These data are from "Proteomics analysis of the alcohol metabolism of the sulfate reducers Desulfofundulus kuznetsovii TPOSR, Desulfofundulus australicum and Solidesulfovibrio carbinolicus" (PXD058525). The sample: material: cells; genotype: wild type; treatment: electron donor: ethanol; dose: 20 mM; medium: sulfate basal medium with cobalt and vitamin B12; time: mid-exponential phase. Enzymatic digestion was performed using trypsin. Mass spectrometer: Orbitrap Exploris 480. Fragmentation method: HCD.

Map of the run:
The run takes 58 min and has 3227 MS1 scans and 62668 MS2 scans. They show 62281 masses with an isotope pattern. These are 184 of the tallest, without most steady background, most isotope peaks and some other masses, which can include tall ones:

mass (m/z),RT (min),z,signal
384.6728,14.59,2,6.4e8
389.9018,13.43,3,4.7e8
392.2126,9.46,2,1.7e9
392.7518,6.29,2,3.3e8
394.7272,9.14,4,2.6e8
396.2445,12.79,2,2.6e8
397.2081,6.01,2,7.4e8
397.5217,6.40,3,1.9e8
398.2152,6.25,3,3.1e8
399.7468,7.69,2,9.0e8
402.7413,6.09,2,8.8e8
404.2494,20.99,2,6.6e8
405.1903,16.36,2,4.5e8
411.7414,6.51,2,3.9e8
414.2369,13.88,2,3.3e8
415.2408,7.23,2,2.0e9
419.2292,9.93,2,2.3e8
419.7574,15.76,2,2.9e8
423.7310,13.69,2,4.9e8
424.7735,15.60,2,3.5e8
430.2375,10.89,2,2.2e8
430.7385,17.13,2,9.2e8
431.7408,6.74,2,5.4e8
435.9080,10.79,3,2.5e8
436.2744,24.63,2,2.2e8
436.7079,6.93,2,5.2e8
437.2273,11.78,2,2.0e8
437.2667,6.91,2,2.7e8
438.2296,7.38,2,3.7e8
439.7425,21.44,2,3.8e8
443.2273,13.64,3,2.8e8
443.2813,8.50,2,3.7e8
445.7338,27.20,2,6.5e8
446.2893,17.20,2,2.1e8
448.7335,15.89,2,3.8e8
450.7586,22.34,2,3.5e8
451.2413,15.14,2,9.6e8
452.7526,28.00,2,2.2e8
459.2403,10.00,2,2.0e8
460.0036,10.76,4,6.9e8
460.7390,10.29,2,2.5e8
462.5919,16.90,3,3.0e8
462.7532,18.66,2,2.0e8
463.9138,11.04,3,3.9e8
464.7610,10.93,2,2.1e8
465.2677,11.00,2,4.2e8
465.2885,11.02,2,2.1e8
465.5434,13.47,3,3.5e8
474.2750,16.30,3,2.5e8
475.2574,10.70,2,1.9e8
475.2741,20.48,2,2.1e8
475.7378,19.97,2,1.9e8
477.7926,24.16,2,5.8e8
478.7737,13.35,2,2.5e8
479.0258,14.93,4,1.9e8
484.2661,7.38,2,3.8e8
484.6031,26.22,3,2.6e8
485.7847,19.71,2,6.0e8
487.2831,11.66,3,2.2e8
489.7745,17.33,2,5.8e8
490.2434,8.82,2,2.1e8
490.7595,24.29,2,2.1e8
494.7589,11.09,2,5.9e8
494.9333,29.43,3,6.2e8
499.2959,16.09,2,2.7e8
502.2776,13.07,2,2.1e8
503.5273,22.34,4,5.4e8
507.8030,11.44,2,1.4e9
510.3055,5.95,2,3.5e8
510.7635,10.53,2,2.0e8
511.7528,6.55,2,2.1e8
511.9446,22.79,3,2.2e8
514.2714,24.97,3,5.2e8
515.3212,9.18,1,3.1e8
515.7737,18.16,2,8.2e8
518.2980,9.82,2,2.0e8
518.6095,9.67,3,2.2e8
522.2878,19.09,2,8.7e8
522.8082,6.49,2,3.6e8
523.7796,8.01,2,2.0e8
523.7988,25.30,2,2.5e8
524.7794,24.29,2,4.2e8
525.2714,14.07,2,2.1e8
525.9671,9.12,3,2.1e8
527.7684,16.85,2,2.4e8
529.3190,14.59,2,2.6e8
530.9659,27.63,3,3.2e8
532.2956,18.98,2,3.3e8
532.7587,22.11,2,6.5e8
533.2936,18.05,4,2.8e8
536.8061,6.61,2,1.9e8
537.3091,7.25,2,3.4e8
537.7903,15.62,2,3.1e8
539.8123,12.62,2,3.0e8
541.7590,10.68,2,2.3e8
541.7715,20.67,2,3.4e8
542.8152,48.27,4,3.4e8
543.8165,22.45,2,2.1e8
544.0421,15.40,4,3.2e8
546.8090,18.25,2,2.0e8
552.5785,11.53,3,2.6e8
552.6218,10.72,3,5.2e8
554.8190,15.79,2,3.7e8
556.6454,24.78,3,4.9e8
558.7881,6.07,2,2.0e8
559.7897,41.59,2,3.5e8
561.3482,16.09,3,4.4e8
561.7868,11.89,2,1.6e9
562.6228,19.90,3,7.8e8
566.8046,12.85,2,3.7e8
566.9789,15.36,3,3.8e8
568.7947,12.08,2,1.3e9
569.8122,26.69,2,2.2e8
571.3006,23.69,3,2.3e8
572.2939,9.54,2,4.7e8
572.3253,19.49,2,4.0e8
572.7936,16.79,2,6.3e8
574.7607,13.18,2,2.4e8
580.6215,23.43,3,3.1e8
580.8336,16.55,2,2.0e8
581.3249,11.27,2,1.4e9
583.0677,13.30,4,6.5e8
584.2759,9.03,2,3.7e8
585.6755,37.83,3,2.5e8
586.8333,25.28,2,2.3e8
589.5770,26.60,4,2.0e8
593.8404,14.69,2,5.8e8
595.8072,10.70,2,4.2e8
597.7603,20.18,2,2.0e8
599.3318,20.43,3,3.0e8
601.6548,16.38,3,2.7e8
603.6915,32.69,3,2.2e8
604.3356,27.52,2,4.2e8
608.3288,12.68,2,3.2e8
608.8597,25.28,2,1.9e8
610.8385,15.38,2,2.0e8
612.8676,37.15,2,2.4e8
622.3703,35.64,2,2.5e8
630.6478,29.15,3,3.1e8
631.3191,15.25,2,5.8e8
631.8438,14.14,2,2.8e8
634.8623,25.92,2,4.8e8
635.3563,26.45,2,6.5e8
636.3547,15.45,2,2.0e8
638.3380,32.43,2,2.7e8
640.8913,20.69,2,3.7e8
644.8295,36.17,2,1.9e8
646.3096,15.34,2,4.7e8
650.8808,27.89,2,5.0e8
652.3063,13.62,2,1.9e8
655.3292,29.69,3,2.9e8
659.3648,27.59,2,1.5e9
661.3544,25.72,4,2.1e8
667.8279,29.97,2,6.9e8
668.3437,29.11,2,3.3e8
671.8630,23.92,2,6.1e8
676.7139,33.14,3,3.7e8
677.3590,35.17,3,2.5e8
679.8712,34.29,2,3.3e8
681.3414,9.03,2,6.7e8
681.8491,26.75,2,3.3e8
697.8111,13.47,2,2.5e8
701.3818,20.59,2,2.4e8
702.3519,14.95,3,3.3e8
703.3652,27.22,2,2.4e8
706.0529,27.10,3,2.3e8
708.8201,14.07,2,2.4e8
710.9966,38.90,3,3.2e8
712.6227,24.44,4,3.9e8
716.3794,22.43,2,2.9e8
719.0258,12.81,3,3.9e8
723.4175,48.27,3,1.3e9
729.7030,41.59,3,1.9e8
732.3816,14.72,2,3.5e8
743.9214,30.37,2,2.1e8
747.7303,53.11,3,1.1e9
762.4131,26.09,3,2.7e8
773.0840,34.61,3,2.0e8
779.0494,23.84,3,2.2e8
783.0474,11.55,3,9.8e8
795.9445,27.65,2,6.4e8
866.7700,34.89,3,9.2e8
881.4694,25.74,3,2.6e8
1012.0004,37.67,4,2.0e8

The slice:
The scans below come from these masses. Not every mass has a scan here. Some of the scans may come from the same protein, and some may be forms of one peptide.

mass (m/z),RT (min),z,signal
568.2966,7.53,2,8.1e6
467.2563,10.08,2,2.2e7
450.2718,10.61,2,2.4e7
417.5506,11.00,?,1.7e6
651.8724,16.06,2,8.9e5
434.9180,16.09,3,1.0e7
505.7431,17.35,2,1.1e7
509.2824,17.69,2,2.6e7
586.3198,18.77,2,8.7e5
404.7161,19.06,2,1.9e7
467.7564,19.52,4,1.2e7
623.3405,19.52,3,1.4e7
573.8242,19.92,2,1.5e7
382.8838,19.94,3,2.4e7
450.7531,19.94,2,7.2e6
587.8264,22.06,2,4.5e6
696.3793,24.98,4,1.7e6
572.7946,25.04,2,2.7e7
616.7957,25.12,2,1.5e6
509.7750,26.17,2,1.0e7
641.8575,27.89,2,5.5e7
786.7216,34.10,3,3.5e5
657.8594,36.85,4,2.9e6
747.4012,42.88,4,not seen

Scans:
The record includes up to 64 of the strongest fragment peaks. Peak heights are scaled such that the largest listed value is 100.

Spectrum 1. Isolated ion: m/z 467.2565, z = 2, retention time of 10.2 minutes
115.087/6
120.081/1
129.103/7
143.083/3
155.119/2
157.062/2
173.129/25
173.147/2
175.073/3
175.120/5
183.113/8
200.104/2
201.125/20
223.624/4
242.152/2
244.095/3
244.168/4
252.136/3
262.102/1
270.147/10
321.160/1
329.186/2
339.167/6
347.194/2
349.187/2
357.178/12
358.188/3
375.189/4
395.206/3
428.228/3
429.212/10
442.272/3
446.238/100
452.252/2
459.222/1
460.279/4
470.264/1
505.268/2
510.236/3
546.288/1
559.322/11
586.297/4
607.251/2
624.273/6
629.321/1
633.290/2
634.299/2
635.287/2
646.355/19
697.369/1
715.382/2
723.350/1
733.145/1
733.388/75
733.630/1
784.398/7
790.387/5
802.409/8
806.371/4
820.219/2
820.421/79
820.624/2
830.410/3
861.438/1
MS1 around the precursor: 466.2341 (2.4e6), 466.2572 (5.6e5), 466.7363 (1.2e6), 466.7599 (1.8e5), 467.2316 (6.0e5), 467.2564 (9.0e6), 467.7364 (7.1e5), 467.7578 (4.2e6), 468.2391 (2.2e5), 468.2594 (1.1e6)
Annotation: y4 446.24 | y8 820.42 | y7 733.39 | a2 173.13 | b2 201.13 | y6 646.36 | b4-H2O 357.18 | y5 559.32 | b3-H2O 270.15 | y4-NH3 429.21 | b2-H2O 183.11 | y8-H2O 802.41 | y1 175.12 | b4 375.19 | y4++ 223.62 | internal-SS 175.07 | y7-H2O++ 358.19 | y4-H2O 428.23 | y7-H2O 715.38 | internal-SS-H2O 157.06 | y3 349.19 | a4 347.19 | b5-H2O 470.26
Ranking:
- ISSSIPSSR (99%)

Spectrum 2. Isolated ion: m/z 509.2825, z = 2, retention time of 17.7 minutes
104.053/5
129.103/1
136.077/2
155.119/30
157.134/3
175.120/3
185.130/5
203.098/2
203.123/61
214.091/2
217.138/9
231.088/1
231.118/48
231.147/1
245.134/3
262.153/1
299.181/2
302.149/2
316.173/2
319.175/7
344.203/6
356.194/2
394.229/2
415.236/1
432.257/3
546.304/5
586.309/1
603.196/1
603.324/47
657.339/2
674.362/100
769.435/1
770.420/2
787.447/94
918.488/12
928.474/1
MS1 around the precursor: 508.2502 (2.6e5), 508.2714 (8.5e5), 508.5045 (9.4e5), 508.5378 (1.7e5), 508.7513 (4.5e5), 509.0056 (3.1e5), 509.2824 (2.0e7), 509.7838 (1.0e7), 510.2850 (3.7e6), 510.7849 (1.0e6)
Annotation: y7 674.36 | y8 787.45 | a2 203.12 | b2 231.12 | y6 603.32 | y9 918.49 | internal-MI-CO 217.14 | y3 319.18 | b3 344.20 | y5 546.30 | internal-IA 185.13 | imm(M) 104.05 | internal-IA-CO 157.13 | internal-MI 245.13 | y4 432.26 | y1 175.12 | y7-NH3 657.34 | y8++ 394.23 | internal-IAGN 356.19 | y8-NH3 770.42 | internal-MIA 316.17 | y3-NH3 302.15 | b4 415.24 | y2 262.15 | b6 586.31 | y8-H2O 769.44
Ranking:
- VMIAGNIGSR (99%)

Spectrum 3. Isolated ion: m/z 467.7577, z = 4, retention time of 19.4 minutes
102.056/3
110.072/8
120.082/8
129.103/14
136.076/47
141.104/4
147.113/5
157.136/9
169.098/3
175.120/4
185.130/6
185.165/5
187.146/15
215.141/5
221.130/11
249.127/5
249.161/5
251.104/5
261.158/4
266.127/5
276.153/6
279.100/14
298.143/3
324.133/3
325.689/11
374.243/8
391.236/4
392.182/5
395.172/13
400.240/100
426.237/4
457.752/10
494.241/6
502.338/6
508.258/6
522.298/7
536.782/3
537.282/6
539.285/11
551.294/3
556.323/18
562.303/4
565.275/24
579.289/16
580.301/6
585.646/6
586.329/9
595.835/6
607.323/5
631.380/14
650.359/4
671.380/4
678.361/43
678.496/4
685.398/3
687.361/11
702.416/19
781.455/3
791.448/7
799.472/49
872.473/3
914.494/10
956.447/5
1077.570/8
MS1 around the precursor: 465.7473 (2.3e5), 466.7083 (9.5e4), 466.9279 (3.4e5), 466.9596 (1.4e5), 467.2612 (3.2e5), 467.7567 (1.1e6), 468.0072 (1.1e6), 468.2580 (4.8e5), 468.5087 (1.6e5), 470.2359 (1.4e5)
Annotation: y8++ 400.24 | y8 799.47 | imm(Y) 136.08 | b7 678.36 | y7 702.42 | b6 579.29 | y6 631.38 | internal-YD 279.10 | y1-H2O 129.10 | internal-AGHE 395.17 | y10++ 539.29 | y9 914.49 | y9++ 457.75 | a2 157.14 | imm(H) 110.07 | y4 374.24 | y10 1077.57 | b8 791.45 | y5 502.34 | b2 185.13 | y11++ 595.84 | b5 508.26 | y17+++ 585.65 | internal-YD-CO 251.10 | internal-AGH 266.13 | y1 147.11 | internal-IYD 392.18 | internal-PA-CO 141.10 | y3 261.16 | y8-H2O++ 391.24 | internal-PAEK 426.24 | internal-GHE 324.13 | a6 551.29 | imm(E) 102.06 | internal-PA 169.10 | y8-H2O 781.46 | y7-NH3 685.40 | internal-PAE 298.14
Ranking:
- LAGHEAVIYDPAEKLGGK (99%)

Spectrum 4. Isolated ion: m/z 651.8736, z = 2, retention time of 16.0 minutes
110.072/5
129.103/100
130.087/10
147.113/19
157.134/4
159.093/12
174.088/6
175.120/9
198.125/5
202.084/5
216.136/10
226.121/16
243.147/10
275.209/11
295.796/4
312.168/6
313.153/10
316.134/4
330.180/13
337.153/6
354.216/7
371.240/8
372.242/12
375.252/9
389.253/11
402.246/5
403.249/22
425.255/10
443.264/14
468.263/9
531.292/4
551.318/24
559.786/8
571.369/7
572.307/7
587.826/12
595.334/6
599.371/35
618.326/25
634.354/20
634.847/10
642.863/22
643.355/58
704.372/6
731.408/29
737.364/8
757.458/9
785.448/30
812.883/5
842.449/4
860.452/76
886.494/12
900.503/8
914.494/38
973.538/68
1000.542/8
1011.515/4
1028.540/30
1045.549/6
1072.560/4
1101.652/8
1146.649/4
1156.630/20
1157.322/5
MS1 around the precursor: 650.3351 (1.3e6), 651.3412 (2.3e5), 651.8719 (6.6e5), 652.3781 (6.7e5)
Annotation: y1-H2O 129.10 | precursor-NH3++ 643.36 | b7 914.49 | b5 599.37 | b8 1028.54 | b6 785.45 | precursor-H2O++ 642.86 | b3 403.25 | b9 1156.63 | y1 147.11 | a7 886.49 | imm(W) 159.09 | y3 389.25 | y2 275.21 | y1-NH3 130.09 | a6 757.46 | a3 375.25 | y3-H2O 371.24 | a8 1000.54 | y7 900.50 | y5 704.37 | y9 1146.65 | b8-NH3 1011.52
Ranking:
- RFVPVWENKK (99%)
Further peaks fit a co-eluting peptide: NSKIEISELNR (2+, m/z 651.86): y1 175.12 | b2 202.08 | b3 330.18 | y3 402.25 | b4 443.26 | y4 531.29 | b5 572.31 | y5 618.33 | y6 731.41 | y7 860.45 | y8 973.54

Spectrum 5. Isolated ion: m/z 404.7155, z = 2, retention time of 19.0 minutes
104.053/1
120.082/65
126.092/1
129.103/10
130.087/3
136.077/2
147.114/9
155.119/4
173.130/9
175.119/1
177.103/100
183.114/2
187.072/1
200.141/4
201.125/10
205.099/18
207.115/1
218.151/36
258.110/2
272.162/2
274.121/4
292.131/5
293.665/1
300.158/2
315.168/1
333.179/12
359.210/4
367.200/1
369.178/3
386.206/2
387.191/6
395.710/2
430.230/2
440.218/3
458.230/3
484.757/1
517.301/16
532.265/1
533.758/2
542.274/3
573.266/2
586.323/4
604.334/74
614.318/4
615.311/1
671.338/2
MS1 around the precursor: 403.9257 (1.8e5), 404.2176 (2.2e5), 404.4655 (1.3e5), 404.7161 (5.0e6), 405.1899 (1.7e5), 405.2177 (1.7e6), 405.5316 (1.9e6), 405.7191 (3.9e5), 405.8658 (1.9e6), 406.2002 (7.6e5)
Annotation: a2 177.10 | y6 604.33 | imm(F) 120.08 | y2 218.15 | b2 205.10 | y5 517.30 | y3 333.18 | y1-H2O 129.10 | y2-NH3 201.13 | y1 147.11 | y4-NH3 387.19 | b3 292.13 | y6-H2O 586.32 | y2-H2O 200.14 | b3-H2O 274.12 | y1-NH3 130.09 | y4-H2O 386.21 | internal-SLA 272.16 | internal-LAD 300.16 | precursor-H2O++ 395.71 | internal-ADA 258.11 | b6-H2O 573.27 | y3-H2O 315.17 | y6-H2O++ 293.67 | internal-AD 187.07 | y7-H2O++ 367.20
Ranking:
- GFSLADAK (99%)

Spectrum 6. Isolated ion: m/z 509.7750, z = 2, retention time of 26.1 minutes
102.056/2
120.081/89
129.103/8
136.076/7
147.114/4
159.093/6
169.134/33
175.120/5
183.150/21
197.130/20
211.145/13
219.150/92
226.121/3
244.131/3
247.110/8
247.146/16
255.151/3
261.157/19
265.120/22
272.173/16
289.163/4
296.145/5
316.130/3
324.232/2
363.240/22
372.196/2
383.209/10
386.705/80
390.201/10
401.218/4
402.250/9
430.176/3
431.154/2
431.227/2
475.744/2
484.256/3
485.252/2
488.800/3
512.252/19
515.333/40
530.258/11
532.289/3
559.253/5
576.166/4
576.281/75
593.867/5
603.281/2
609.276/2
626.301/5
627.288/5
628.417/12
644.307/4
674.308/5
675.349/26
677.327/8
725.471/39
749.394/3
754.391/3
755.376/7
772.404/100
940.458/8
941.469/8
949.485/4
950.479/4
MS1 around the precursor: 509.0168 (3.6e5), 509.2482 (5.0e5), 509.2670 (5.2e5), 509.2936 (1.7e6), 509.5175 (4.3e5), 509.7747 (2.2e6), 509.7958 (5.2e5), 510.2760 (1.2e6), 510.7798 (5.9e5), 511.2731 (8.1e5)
Annotation: y6 772.40 | a2 219.15 | imm(F) 120.08 | y6++ 386.71 | y4 576.28 | internal-VP-CO 169.13 | y5 675.35 | internal-VP 197.13 | internal-PVWE 512.25 | y2 261.16 | b2 247.15 | internal-PVW 383.21 | y3 390.20 | y1-H2O 129.10 | y6-NH3 755.38 | imm(W) 159.09 | internal-PVWEN 626.30 | y4-NH3 559.25 | y1 147.11 | internal-WEN 430.18 | y2-NH3 244.13 | internal-WE 316.13 | y6-H2O 754.39 | imm(E) 102.06
Ranking:
- FVPVWENK (99%)
Further peaks fit a co-eluting peptide: EYPILLNR (2+, m/z 509.29): y1 175.12 | y2 289.16 | y3 402.25 | y4 515.33 | y5 628.42 | y6 725.47

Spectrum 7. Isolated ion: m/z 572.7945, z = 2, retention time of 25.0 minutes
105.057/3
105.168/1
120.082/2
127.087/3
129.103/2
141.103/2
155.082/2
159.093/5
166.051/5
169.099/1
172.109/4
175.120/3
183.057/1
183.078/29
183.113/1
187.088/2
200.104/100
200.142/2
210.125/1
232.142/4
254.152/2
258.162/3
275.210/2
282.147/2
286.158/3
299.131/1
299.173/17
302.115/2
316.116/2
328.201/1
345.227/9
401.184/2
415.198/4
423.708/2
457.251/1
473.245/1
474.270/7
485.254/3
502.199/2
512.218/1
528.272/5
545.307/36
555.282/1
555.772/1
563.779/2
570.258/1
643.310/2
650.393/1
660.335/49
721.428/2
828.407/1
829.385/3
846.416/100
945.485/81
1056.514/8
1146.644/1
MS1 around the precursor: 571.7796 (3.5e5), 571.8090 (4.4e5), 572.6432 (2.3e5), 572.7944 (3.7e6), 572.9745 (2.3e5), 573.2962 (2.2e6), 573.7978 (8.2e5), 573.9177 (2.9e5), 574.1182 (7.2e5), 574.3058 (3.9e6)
Annotation: y7 846.42 | b2 200.10 | y8 945.49 | y6 660.34 | y5 545.31 | b2-NH3 183.08 | b3 299.17 | y3 345.23 | y9-NH3 1056.51 | y4 474.27 | imm(W) 159.09 | a2 172.11 | y7-NH3++ 415.20 | y2 232.14 | internal-VW-CO 258.16 | internal-VW 286.16 | y1 175.12 | b4 485.25 | y7-NH3 829.39 | internal-VWD 401.18 | b3-NH3 282.15 | y6-NH3 643.31 | y7++ 423.71 | internal-WDAE 502.20 | internal-DAE 316.12 | internal-WD 302.12 | y3-NH3 328.20 | y8++ 473.25 | y7-H2O 828.41
Ranking:
- AQVWDAELGR (99%)

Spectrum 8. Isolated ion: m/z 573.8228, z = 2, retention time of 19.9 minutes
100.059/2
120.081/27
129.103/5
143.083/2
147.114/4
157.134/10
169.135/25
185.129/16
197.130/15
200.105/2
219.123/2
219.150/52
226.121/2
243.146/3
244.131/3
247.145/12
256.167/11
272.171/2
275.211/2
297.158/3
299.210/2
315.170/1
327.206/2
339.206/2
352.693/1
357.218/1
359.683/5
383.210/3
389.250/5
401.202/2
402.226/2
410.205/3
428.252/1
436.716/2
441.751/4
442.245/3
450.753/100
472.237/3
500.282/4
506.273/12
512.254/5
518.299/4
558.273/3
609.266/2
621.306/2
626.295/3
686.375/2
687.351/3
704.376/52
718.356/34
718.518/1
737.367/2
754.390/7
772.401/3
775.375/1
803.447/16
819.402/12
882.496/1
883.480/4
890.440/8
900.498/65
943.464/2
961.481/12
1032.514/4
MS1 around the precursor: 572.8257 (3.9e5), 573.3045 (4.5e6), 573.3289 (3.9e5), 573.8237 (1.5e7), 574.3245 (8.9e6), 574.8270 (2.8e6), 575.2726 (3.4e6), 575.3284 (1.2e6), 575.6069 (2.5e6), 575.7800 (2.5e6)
Compared with scan 6, this peptide measures about 128.10 Da heavier. The peaks in common include that scan's b2 and y1. Moved by the same mass: scan 6's y2 to 389.25 (y3 here), y3 to 518.30 (y4 here), y4 to 704.38 (y5 here), y5 to 803.45 (y6 here), y6 to 900.50 (y7 here).
Annotation: y7++ 450.75 | y7 900.50 | a2 219.15 | y5 704.38 | imm(F) 120.08 | internal-VP-CO 169.14 | y6 803.45 | internal-VP 197.13 | b2 247.15 | internal-PVWENK 754.39 | y3 389.25 | internal-PVWE 512.25 | y1-H2O 129.10 | y4 518.30 | y7-NH3 883.48 | y8++ 500.28 | y7-H2O++ 441.75 | y1 147.11 | internal-PVWEN 626.30 | internal-NK 243.15 | y5-NH3 687.35 | y7-NH3++ 442.25 | internal-WENK 558.27 | internal-PVW 383.21 | y6++ 402.23 | y2 275.21 | y5-H2O 686.38 | y5++ 352.69 | y7-H2O 882.50
Ranking:
- FVPVWENKK (99%)
Further peaks fit a co-eluting peptide: LAAATPDFSPR (2+, m/z 573.30): b2 185.13 | b3 256.17 | y2 272.17 | b4 327.21 | b5 428.25 | y4 506.27 | y5 621.31 | y6 718.36 | y7 819.40 | y8 890.44 | y9 961.48 | y10 1032.51

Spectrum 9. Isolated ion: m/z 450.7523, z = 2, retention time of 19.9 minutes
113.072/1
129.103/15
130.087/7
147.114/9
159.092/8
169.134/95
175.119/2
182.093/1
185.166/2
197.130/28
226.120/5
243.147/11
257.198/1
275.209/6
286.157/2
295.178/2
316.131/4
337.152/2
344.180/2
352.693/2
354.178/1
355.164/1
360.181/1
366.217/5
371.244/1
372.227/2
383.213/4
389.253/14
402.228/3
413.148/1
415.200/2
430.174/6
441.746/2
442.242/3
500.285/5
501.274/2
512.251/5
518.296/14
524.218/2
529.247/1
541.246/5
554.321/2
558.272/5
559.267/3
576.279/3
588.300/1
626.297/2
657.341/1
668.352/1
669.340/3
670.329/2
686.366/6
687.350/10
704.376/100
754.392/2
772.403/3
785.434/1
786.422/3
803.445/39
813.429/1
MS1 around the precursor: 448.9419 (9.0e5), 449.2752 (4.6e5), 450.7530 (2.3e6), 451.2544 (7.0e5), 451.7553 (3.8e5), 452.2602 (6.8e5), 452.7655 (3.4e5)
Relative to scan 8, this peptide measures about 246.14 Da lighter. The two peak together, so the shorter may have broken off the longer in the ion source. The peaks in common include scan 8's y1, y2, y3, y4, y5, y5++, y6 and y6++.
Annotation: y5 704.38 | a2 169.13 | y6 803.45 | b2 197.13 | y1-H2O 129.10 | y3 389.25 | y4 518.30 | internal-NK 243.15 | y5-NH3 687.35 | y1 147.11 | imm(W) 159.09 | y1-NH3 130.09 | y2 275.21 | y5-H2O 686.37 | internal-WEN 430.17 | internal-WENK 558.27 | y4-H2O 500.29 | b4 512.25 | internal-WE 316.13 | b3 383.21 | y6++ 402.23 | y6-NH3 786.42 | precursor-NH3++ 442.24 | precursor-H2O++ 441.75 | y3-NH3 372.23 | internal-VW 286.16 | b5 626.30 | y4-NH3 501.27 | internal-VWE 415.20 | b6 754.39 | y5-NH3++ 344.18 | y5++ 352.69 | internal-VWEN 529.25 | y3-H2O 371.24 | y6-H2O 785.43 | y2-H2O 257.20
Ranking:
- PVWENKK (99%)

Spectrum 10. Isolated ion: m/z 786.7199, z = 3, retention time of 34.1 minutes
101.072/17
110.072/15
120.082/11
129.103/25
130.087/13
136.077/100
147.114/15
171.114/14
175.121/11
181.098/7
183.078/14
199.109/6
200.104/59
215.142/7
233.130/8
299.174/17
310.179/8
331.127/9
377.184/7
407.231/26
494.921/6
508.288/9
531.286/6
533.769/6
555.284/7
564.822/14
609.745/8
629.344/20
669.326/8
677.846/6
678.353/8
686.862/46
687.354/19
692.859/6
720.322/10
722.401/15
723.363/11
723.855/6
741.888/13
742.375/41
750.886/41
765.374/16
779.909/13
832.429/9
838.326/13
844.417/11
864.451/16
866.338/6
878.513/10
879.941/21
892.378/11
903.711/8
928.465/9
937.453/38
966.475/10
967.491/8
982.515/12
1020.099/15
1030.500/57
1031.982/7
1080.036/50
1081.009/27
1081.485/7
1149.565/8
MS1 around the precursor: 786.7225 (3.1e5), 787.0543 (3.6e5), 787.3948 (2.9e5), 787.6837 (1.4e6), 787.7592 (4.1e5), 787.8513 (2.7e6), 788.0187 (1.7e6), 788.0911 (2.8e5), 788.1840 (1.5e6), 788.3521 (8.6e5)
Relative to scan 7, this peptide measures about 1213.56 Da heavier. Recurring here: that scan's b2, b3 and y1. Shifted by that mass, divided by the ion's charge: scan 7's y7++ to 1030.50 (y19++ here), y8++ to 1080.04 (y20++ here).
Annotation: b2 200.10 | y19++ 1030.50 | y20++ 1080.04 | y18++ 937.45 | y17++ 879.94 | b3 299.17 | imm(Q) 101.07 | b2-NH3 183.08 | y15++ 779.91 | y1 175.12 | y14++ 723.36 | y8 892.38 | y16++ 844.42 | y6 720.32 | y18-H2O++ 928.47 | b10-NH3++ 555.28 | y3 377.18
Ranking:
- AQVWDAELGRGGLIGDLDDSDR (99%)

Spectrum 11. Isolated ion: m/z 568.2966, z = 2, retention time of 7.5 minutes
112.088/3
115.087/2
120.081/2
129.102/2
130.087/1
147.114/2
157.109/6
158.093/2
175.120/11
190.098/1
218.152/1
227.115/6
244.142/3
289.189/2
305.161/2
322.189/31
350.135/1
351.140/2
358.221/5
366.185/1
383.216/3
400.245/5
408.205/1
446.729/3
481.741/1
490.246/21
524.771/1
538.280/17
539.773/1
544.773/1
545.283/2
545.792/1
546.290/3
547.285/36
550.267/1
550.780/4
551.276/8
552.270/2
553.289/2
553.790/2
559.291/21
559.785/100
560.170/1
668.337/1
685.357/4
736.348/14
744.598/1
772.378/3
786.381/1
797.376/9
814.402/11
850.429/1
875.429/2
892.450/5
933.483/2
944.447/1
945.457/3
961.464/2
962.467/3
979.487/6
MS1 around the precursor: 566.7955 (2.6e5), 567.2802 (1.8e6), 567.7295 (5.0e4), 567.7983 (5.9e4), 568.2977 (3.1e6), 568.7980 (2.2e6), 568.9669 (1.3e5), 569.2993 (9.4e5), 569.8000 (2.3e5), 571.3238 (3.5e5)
Annotation: precursor-NH3++ 559.79 | y2 322.19 | y4-H2O 490.25 | precursor-H2O++ 559.29 | y6 736.35 | y1 175.12 | b7 814.40 | b7-NH3 797.38 | y1-H2O 157.11 | b2-NH3 227.12 | b3 400.25 | y7 892.45 | b6 685.36 | y7++ 446.73 | b2 244.14 | b3-NH3 383.22 | imm(R-NH3) 112.09 | b8 961.46 | y2-NH3 305.16 | imm(F) 120.08 | y7-NH3 875.43 | a8 933.48 | y1-NH3 158.09 | b6-NH3 668.34 | b8-NH3 944.45
Ranking:
- SRRPMGEFR (99%)

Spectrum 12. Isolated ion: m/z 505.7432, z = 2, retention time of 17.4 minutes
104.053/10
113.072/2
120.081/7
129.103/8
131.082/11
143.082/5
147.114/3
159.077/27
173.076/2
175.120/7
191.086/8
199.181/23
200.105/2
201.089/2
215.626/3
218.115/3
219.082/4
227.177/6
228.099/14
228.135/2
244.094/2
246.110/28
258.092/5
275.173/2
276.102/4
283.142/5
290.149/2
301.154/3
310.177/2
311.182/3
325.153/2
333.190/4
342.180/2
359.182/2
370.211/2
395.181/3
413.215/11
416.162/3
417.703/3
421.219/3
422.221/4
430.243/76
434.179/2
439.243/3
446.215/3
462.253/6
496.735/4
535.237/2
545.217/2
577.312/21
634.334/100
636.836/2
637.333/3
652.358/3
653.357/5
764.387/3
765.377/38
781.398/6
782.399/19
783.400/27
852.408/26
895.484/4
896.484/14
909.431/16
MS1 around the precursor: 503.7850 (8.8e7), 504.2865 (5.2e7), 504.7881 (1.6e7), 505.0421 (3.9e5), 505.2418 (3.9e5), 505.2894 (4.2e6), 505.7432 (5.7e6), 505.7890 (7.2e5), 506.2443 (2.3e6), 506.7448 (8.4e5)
Annotation: y6 634.33 | y4 430.24 | y7 765.38 | b3 246.11 | b2 159.08 | y8 852.41 | y5 577.31 | y9 909.43 | b3-H2O 228.10 | a2 131.08 | y4-NH3 413.22 | imm(M) 104.05 | internal-SM-CO 191.09 | y1 175.12 | imm(F) 120.08 | internal-GSM-H2O 258.09 | internal-GSM 276.10 | precursor-H2O++ 496.74 | y3 333.19 | internal-SM 219.08 | b5-H2O 416.16 | a3 218.12 | y8-H2O++ 417.70 | y9-H2O++ 446.22
Ranking:
- TGSMGFPGTR (99%)

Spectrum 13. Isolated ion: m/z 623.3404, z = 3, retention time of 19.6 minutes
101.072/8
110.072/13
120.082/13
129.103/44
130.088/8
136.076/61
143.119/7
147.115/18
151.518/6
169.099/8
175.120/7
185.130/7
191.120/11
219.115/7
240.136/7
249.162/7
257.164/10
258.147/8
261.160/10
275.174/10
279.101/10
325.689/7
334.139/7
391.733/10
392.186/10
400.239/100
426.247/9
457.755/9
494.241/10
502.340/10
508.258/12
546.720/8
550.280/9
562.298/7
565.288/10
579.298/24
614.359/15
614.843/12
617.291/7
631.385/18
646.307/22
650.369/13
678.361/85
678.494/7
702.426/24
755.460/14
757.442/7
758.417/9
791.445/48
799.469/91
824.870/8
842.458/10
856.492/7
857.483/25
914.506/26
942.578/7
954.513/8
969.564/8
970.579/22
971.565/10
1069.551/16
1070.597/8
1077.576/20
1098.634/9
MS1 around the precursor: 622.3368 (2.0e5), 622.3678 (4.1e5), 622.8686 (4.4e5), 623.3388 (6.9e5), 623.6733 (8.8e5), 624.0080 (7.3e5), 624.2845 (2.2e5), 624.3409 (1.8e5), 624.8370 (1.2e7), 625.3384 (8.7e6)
The same neutral mass as scan 3, at another charge and at about the same time. Recurring here: scan 3's y5, y6, y7, y8, y8++, y9, y9++ and y10.
Annotation: y8++ 400.24 | y8 799.47 | b7 678.36 | imm(Y) 136.08 | b8 791.45 | y1-H2O 129.10 | y9 914.51 | y7 702.43 | b6 579.30 | y10 1077.58 | y6 631.39 | y1 147.12 | b10 1069.55 | y6-NH3 614.36 | imm(H) 110.07 | a7 650.37 | b5 508.26 | internal-IYD 392.19 | internal-YD 279.10 | y3 261.16 | y8-NH3++ 391.73 | y16++ 842.46 | y5 502.34 | y9++ 457.76 | internal-EK 258.15 | internal-PA 169.10 | y1-NH3 130.09 | b9 954.51 | b2 185.13 | internal-EK-H2O 240.14
Ranking:
- LAGHEAVIYDPAEKLGGK (99%)

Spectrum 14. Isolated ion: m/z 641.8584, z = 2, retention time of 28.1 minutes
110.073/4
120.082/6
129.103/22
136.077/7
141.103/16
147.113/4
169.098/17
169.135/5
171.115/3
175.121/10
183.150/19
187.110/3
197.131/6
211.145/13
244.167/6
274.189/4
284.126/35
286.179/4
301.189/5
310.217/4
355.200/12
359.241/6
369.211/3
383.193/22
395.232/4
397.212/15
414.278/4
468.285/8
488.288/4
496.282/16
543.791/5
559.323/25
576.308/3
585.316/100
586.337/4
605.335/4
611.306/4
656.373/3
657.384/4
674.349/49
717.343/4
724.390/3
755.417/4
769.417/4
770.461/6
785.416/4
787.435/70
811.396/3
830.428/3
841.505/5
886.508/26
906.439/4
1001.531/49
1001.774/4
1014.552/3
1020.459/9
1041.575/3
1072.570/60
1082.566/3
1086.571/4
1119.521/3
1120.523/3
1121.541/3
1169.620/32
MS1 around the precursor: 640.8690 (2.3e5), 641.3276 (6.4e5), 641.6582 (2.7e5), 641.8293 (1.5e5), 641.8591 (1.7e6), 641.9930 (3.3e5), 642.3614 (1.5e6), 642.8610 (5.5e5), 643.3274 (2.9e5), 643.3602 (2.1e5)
Annotation: y11++ 585.32 | y7 787.44 | y10 1072.57 | y9 1001.53 | y6 674.35 | internal-PAD 284.13 | y11 1169.62 | y8 886.51 | y5 559.32 | internal-PADV 383.19 | a2 183.15 | internal-PA 169.10 | b5 496.28 | internal-PA-CO 141.10 | b4 397.21 | b2 211.15 | y1 175.12 | a5 468.29 | y3 359.24 | y7-H2O 769.42 | y4 488.29 | internal-PADVLD 611.31 | b7 724.39 | y11-H2O++ 576.31
Ranking:
- IPADVLDAEIAR (99%)

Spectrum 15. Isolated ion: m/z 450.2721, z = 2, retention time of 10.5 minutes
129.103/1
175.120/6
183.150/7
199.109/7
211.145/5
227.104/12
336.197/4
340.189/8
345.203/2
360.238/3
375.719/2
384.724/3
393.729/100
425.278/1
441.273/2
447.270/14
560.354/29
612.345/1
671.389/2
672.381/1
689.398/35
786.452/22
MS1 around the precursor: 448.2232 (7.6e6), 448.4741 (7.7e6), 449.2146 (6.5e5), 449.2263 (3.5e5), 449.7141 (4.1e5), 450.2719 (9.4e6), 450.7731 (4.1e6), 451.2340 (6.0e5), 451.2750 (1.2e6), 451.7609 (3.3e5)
Annotation: y7++ 393.73 | y6 689.40 | y5 560.35 | y7 786.45 | y4 447.27 | internal-PE 227.10 | b3 340.19 | a2 183.15 | internal-PE-CO 199.11 | y1 175.12 | b2 211.15 | y6-H2O++ 336.20 | y3 360.24 | y7-H2O++ 384.72 | y6-H2O 671.39 | y6++ 345.20
Ranking:
- LPELSGKR (99%)

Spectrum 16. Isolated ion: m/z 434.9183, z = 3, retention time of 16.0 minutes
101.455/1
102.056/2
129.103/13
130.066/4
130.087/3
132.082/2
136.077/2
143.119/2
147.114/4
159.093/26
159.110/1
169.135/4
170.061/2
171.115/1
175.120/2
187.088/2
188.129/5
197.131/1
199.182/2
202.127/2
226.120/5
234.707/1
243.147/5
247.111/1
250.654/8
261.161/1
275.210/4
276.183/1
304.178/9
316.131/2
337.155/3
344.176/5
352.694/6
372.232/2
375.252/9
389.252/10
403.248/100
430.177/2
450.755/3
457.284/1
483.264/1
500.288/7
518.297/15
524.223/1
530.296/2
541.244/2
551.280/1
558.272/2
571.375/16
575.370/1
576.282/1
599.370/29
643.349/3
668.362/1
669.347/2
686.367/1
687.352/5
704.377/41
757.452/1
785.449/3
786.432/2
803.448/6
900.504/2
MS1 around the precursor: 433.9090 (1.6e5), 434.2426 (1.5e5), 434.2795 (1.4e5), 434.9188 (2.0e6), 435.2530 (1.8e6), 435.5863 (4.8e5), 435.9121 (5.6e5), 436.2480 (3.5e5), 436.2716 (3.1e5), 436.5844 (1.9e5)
Same neutral mass as scan 4, in a different charge state and at about the same time. Shared peaks include scan 4's b3, b5, b6, y1, y2, y3, y5 and y7.
Annotation: b3 403.25 | y5 704.38 | b5 599.37 | imm(W) 159.09 | a5 571.38 | y4 518.30 | y1-H2O 129.10 | y3 389.25 | b2 304.18 | a3 375.25 | b4++ 250.65 | y8++ 500.29 | y5++ 352.69 | y6 803.45 | internal-NK 243.15 | y5-NH3++ 344.18 | y5-NH3 687.35 | y1 147.11 | y2 275.21 | internal-VP-CO 169.14 | b6 785.45 | y7++ 450.76 | y1-NH3 130.09 | y7 900.50 | internal-WE 316.13 | internal-WEN 430.18 | internal-WENK 558.27 | imm(E) 102.06 | y3-NH3 372.23 | b3++ 202.13 | y5-H2O 686.37 | internal-VP 197.13 | a2 276.18 | a6 757.45
Ranking:
- RFVPVWENKK (99%)

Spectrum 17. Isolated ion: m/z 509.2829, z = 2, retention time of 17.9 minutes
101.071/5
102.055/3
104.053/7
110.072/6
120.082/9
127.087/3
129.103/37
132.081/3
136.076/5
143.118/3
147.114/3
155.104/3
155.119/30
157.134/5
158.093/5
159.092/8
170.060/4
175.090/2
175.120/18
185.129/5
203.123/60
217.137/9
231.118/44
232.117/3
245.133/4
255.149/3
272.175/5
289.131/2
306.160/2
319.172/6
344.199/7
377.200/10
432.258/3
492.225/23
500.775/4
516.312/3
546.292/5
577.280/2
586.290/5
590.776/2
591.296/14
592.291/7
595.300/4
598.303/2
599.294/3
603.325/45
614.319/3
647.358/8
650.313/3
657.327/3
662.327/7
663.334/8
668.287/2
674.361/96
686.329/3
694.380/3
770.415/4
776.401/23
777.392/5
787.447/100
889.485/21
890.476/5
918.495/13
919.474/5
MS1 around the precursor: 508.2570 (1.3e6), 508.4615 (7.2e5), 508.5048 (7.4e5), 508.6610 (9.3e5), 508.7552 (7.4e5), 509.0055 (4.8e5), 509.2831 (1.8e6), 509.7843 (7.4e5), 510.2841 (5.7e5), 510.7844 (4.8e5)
The same precursor as scan 2 and at about the same time. Recurring here: that scan's b3, y1, y3, y4, y6, y7, y8 and y9.
Annotation: y8 787.45 | y7 674.36 | a2 203.12 | y6 603.33 | b2 231.12 | y1 175.12 | y9 918.50 | internal-MI-CO 217.14 | imm(M) 104.05 | b3 344.20 | y3 319.17 | internal-IA-CO 157.13 | internal-IA 185.13 | y1-NH3 158.09 | y8-NH3 770.42 | precursor-NH3++ 500.78 | internal-MI 245.13 | y4 432.26 | y7-NH3 657.33
Ranking:
- VMIAGNIGSR (99%)

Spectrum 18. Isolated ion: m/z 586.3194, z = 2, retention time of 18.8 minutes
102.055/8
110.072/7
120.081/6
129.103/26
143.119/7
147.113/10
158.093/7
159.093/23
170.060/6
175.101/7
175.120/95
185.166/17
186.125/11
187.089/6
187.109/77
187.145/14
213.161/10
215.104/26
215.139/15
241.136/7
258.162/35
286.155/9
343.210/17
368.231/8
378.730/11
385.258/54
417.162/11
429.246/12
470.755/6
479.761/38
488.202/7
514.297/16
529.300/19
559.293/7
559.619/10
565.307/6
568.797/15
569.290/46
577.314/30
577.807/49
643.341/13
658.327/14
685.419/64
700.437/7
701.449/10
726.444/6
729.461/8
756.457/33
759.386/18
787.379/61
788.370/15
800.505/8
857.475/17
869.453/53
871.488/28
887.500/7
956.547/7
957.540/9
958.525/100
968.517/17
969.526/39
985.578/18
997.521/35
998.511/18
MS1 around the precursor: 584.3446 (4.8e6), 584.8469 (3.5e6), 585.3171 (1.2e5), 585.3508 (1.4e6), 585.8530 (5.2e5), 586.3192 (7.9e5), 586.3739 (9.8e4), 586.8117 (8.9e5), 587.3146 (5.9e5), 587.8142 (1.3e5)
Annotation: y1 175.12 | b6 787.38 | y3 385.26 | y7-NH3 869.45 | precursor-NH3++ 577.81 | b8 997.52 | a2 258.16 | precursor-H2O++ 577.31 | imm(W) 159.09 | a6 759.39 | y8-NH3 968.52 | internal-VSR 343.21 | y4 514.30 | b5 658.33 | y5 643.34 | b2 286.16 | imm(E) 102.06 | y3-NH3 368.23 | y1-NH3 158.09
Ranking:
- WVSREEPIR (99%)

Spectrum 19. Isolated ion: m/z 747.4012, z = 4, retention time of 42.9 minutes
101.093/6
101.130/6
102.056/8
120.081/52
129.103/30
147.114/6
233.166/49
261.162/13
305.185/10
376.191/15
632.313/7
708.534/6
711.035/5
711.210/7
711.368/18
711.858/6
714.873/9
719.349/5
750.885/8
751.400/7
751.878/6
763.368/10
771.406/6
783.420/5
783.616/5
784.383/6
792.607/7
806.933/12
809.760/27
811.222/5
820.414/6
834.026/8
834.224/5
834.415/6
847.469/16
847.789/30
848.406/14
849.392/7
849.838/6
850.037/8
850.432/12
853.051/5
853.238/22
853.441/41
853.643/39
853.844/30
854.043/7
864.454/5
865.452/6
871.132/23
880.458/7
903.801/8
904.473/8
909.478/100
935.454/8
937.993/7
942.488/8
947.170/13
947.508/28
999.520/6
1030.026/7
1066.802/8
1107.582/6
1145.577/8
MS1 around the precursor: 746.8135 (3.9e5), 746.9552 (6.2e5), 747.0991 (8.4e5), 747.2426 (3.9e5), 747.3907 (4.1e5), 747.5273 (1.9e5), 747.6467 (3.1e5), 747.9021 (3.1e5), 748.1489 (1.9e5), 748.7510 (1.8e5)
Annotation: y24+++ 909.48 | imm(F) 120.08 | a2 233.17 | y25+++ isotope 947.51 | y21+++ 809.76 | y23+++ 871.13 | y22+++ 847.47 | b3 376.19 | b2 261.16 | y25+++ 947.17 | y14++ 806.93 | y12++ 714.87 | imm(E) 102.06 | y16++ 937.99 | b9 999.52 | y19++ 1107.58 | y13++ 771.41 | y15++ 864.45
Ranking:
- FLDAIGRPELFDALANRDDWQLIAAR (90%)

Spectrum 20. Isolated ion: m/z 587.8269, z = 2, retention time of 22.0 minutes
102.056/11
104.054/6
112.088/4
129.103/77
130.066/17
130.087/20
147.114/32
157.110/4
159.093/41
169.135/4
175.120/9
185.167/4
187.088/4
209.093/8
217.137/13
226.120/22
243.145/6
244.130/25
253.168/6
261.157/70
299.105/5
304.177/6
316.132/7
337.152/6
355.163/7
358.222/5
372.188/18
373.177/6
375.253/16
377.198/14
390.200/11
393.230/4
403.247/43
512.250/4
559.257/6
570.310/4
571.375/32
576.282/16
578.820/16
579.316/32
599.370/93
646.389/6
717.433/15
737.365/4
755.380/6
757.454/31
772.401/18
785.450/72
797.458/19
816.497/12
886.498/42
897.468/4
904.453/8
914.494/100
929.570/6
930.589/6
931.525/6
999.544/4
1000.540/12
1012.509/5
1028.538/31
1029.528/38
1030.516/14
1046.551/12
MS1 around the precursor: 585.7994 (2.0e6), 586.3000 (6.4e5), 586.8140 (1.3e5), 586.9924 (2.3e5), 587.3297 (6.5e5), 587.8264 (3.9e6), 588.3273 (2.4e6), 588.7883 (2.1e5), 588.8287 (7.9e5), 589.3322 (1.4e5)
Relative to scan 4, this peptide measures about 128.09 Da lighter. Recurring here: that scan's b3, b5, b6, b7, b8 and y1. Moved by the same mass: scan 4's y3 to 261.16 (y2 here), y5 to 576.28 (y4 here), y7 to 772.40 (y6 here).
Annotation: b7 914.49 | b5 599.37 | y1-H2O 129.10 | b6 785.45 | y2 261.16 | b3 403.25 | a7 886.50 | imm(W) 159.09 | a5 571.38 | precursor-NH3++ 579.32 | y1 147.11 | b8 1028.54 | a6 757.45 | y2-NH3 244.13 | y1-NH3 130.09 | y6 772.40 | y3-H2O 372.19 | a3 375.25 | precursor-H2O++ 578.82 | y4 576.28 | y8-H2O 1000.54 | imm(E) 102.06 | y3 390.20 | internal-WE 316.13 | y2-H2O 243.15 | y6-NH3 755.38 | y4-NH3 559.26 | y3-NH3 373.18 | b2 304.18 | imm(R-NH3) 112.09 | internal-PVWE 512.25 | b7-NH3 897.47 | b6++ 393.23
Ranking:
- RFVPVWENK (99%)

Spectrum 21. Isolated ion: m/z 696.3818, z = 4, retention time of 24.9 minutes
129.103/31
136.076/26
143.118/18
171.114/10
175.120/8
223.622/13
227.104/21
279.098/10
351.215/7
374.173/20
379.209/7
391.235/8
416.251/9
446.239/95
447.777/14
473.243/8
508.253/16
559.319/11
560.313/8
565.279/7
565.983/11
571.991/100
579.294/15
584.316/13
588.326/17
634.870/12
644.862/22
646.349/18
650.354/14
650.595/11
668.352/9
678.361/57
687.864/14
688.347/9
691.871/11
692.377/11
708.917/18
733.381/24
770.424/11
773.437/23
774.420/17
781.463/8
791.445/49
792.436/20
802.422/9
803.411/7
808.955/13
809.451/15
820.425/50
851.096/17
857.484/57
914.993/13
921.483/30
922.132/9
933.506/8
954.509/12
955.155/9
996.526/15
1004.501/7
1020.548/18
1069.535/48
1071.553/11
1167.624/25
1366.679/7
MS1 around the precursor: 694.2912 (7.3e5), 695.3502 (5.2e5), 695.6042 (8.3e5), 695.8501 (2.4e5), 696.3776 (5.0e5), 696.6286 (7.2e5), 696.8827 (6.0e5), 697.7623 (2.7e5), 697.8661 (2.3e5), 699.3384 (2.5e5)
Against scan 3, this peptide measures about 914.50 Da heavier. Recurring here: scan 3's b5, b6, b7 and b8. Shifted by that mass, divided by the ion's charge: that scan's y8++ to 857.48 (y17++ here), y9++ to 914.99 (y18++ here), y10++ to 996.53 (y19++ here).
Annotation: y17+++ 571.99 | y4 446.24 | b7 678.36 | y17++ 857.48 | y8 820.43 | b8 791.45 | b10 1069.54 | imm(Y) 136.08 | y7 733.38 | y15++ 773.44 | y13++ 644.86 | internal-AV-CO 143.12 | y6 646.35 | y14++ 708.92 | y12++ 588.33 | b5 508.25 | y19++ 996.53 | y16++ isotope 809.45 | b6 579.29 | y4++ 223.62 | y18++ 914.99 | y16++ 808.96 | b9 954.51 | precursor-H2O++++ 691.87 | y5 559.32 | internal-YD 279.10 | internal-AV 171.11 | internal-KISS 416.25 | y9 933.51 | y1 175.12 | b13 1366.68 | a4 351.22 | b4 379.21
Ranking:
- LAGHEAVIYDPAEKLGGKISSSIPSSR (99%)

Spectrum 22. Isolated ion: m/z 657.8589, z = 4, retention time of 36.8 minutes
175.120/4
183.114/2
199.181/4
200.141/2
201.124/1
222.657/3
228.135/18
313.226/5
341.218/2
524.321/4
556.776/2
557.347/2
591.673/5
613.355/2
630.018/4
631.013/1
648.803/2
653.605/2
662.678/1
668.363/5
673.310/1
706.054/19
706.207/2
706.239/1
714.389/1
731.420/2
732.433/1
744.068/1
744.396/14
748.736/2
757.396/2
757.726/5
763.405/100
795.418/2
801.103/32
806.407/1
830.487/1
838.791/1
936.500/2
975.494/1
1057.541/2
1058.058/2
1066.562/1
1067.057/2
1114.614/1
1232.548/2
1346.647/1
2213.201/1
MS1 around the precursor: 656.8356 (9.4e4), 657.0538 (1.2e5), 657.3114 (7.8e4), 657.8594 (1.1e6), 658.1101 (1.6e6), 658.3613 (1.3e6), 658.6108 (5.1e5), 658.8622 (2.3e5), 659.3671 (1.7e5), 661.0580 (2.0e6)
Annotation: y21+++ 763.41 | y22+++ 801.10 | y19+++ 706.05 | b3 228.14 | y20+++ 744.40 | y18+++ 668.36 | y16+++ 591.67 | a4 313.23 | y17+++ 630.02 | y14+++ 524.32 | y1 175.12 | y3++ 222.66 | y6 731.42 | a3 200.14 | precursor-NH3++++ 653.61 | y10++ 557.35 | b4 341.22 | internal-VT-H2O 183.11 | y6-NH3 714.39 | y23+++ 838.79 | internal-VT 201.12 | y7 830.49
Ranking:
- GGLIGDLDDSDRSTIGLIVTGELRR (99%)

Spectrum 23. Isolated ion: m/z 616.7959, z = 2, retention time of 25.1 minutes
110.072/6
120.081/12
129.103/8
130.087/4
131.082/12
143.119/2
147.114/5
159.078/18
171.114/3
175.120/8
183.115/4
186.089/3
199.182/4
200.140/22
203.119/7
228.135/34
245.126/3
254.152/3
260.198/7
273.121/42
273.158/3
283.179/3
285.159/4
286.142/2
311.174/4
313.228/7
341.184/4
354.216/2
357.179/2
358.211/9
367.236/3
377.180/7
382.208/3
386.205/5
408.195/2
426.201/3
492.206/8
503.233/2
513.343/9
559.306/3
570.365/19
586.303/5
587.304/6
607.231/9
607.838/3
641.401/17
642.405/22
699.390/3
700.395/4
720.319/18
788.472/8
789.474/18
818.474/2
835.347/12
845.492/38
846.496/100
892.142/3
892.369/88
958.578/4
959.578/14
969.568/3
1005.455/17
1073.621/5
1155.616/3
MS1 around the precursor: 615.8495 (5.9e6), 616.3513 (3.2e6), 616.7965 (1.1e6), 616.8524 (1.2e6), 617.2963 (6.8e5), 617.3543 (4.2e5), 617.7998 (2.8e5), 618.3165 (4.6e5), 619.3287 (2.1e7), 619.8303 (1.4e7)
Relative to scan 10, this peptide measures about 1125.56 Da lighter. Recurring here: that scan's y1, y3, y6 and y8.
Annotation: y8 892.37 | y2-NH3 273.12 | b3 228.14 | a3 200.14 | y6 720.32 | y9 1005.46 | y7 835.35 | y5 607.23 | y1 175.12 | y4 492.21 | y3 377.18 | internal-IGD 286.14 | y9++ 503.23
Ranking:
- GGLIGDLDDSDR (99%)
Further peaks fit a co-eluting peptide: SANIGFAGPGVIK (2+, m/z 615.85): y1 147.11 | b2 159.08 | y2 260.20 | b4 386.21 | y5 513.34 | y6 570.37 | y7 641.40 | y8 788.47 | y9 845.49 | y10 958.58

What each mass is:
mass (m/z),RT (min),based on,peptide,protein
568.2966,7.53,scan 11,SRRPMGEFR,Pyridine nucleotide-disulfide oxidoreductase (A0A4P6HQF6)
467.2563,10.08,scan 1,ISSSIPSSR,Pyridine nucleotide-disulfide oxidoreductase (A0A4P6HQF6)
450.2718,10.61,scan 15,LPELSGKR,Pyridine nucleotide-disulfide oxidoreductase (A0A4P6HQF6)
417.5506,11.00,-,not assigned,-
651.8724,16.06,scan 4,RFVPVWENKK,Pyridine nucleotide-disulfide oxidoreductase (A0A4P6HQF6)
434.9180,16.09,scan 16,RFVPVWENKK,Pyridine nucleotide-disulfide oxidoreductase (A0A4P6HQF6)
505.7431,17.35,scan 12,TGSMGFPGTR,Pyridine nucleotide-disulfide oxidoreductase (A0A4P6HQF6)
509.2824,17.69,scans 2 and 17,VMIAGNIGSR,Pyridine nucleotide-disulfide oxidoreductase (A0A4P6HQF6)
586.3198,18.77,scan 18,WVSREEPIR,Pyridine nucleotide-disulfide oxidoreductase (A0A4P6HQF6)
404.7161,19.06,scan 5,GFSLADAK,Pyridine nucleotide-disulfide oxidoreductase (A0A4P6HQF6)
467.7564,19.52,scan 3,LAGHEAVIYDPAEKLGGK,Pyridine nucleotide-disulfide oxidoreductase (A0A4P6HQF6)
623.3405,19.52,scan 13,LAGHEAVIYDPAEKLGGK,Pyridine nucleotide-disulfide oxidoreductase (A0A4P6HQF6)
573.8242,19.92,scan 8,FVPVWENKK,Pyridine nucleotide-disulfide oxidoreductase (A0A4P6HQF6)
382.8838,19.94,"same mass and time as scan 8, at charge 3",FVPVWENKK,Pyridine nucleotide-disulfide oxidoreductase (A0A4P6HQF6)
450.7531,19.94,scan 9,PVWENKK,Pyridine nucleotide-disulfide oxidoreductase (A0A4P6HQF6)
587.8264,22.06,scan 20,RFVPVWENK,Pyridine nucleotide-disulfide oxidoreductase (A0A4P6HQF6)
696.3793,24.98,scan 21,LAGHEAVIYDPAEKLGGKISSSIPSSR,Pyridine nucleotide-disulfide oxidoreductase (A0A4P6HQF6)
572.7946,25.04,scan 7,AQVWDAELGR,Pyridine nucleotide-disulfide oxidoreductase (A0A4P6HQF6)
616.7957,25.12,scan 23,GGLIGDLDDSDR,Pyridine nucleotide-disulfide oxidoreductase (A0A4P6HQF6)
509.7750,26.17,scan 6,FVPVWENK,Pyridine nucleotide-disulfide oxidoreductase (A0A4P6HQF6)
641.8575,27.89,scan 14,IPADVLDAEIAR,Pyridine nucleotide-disulfide oxidoreductase (A0A4P6HQF6)
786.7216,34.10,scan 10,AQVWDAELGRGGLIGDLDDSDR,Pyridine nucleotide-disulfide oxidoreductase (A0A4P6HQF6)
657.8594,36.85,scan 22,GGLIGDLDDSDRSTIGLIVTGELRR,Pyridine nucleotide-disulfide oxidoreductase (A0A4P6HQF6)
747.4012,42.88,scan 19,FLDAIGRPELFDALANRDDWQLIAAR,Pyridine nucleotide-disulfide oxidoreductase (A0A4P6HQF6)

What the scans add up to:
- Scans 1, 2, 3, 4, 5, 6, 7, 8, 9, 10, 11, 12, 13, 14, 15, 16, 17, 18, 19, 20, 21, 22 and 23: 20 peptides of Pyridine nucleotide-disulfide oxidoreductase (C3Y92_19830, A0A4P6HQF6, Solidesulfovibrio carbinolicus). These scans cover residues 52-60, 71-80, 119-128, 198-205, 224-249, 258-310, 395-402 and 421-459 of its 777 residues.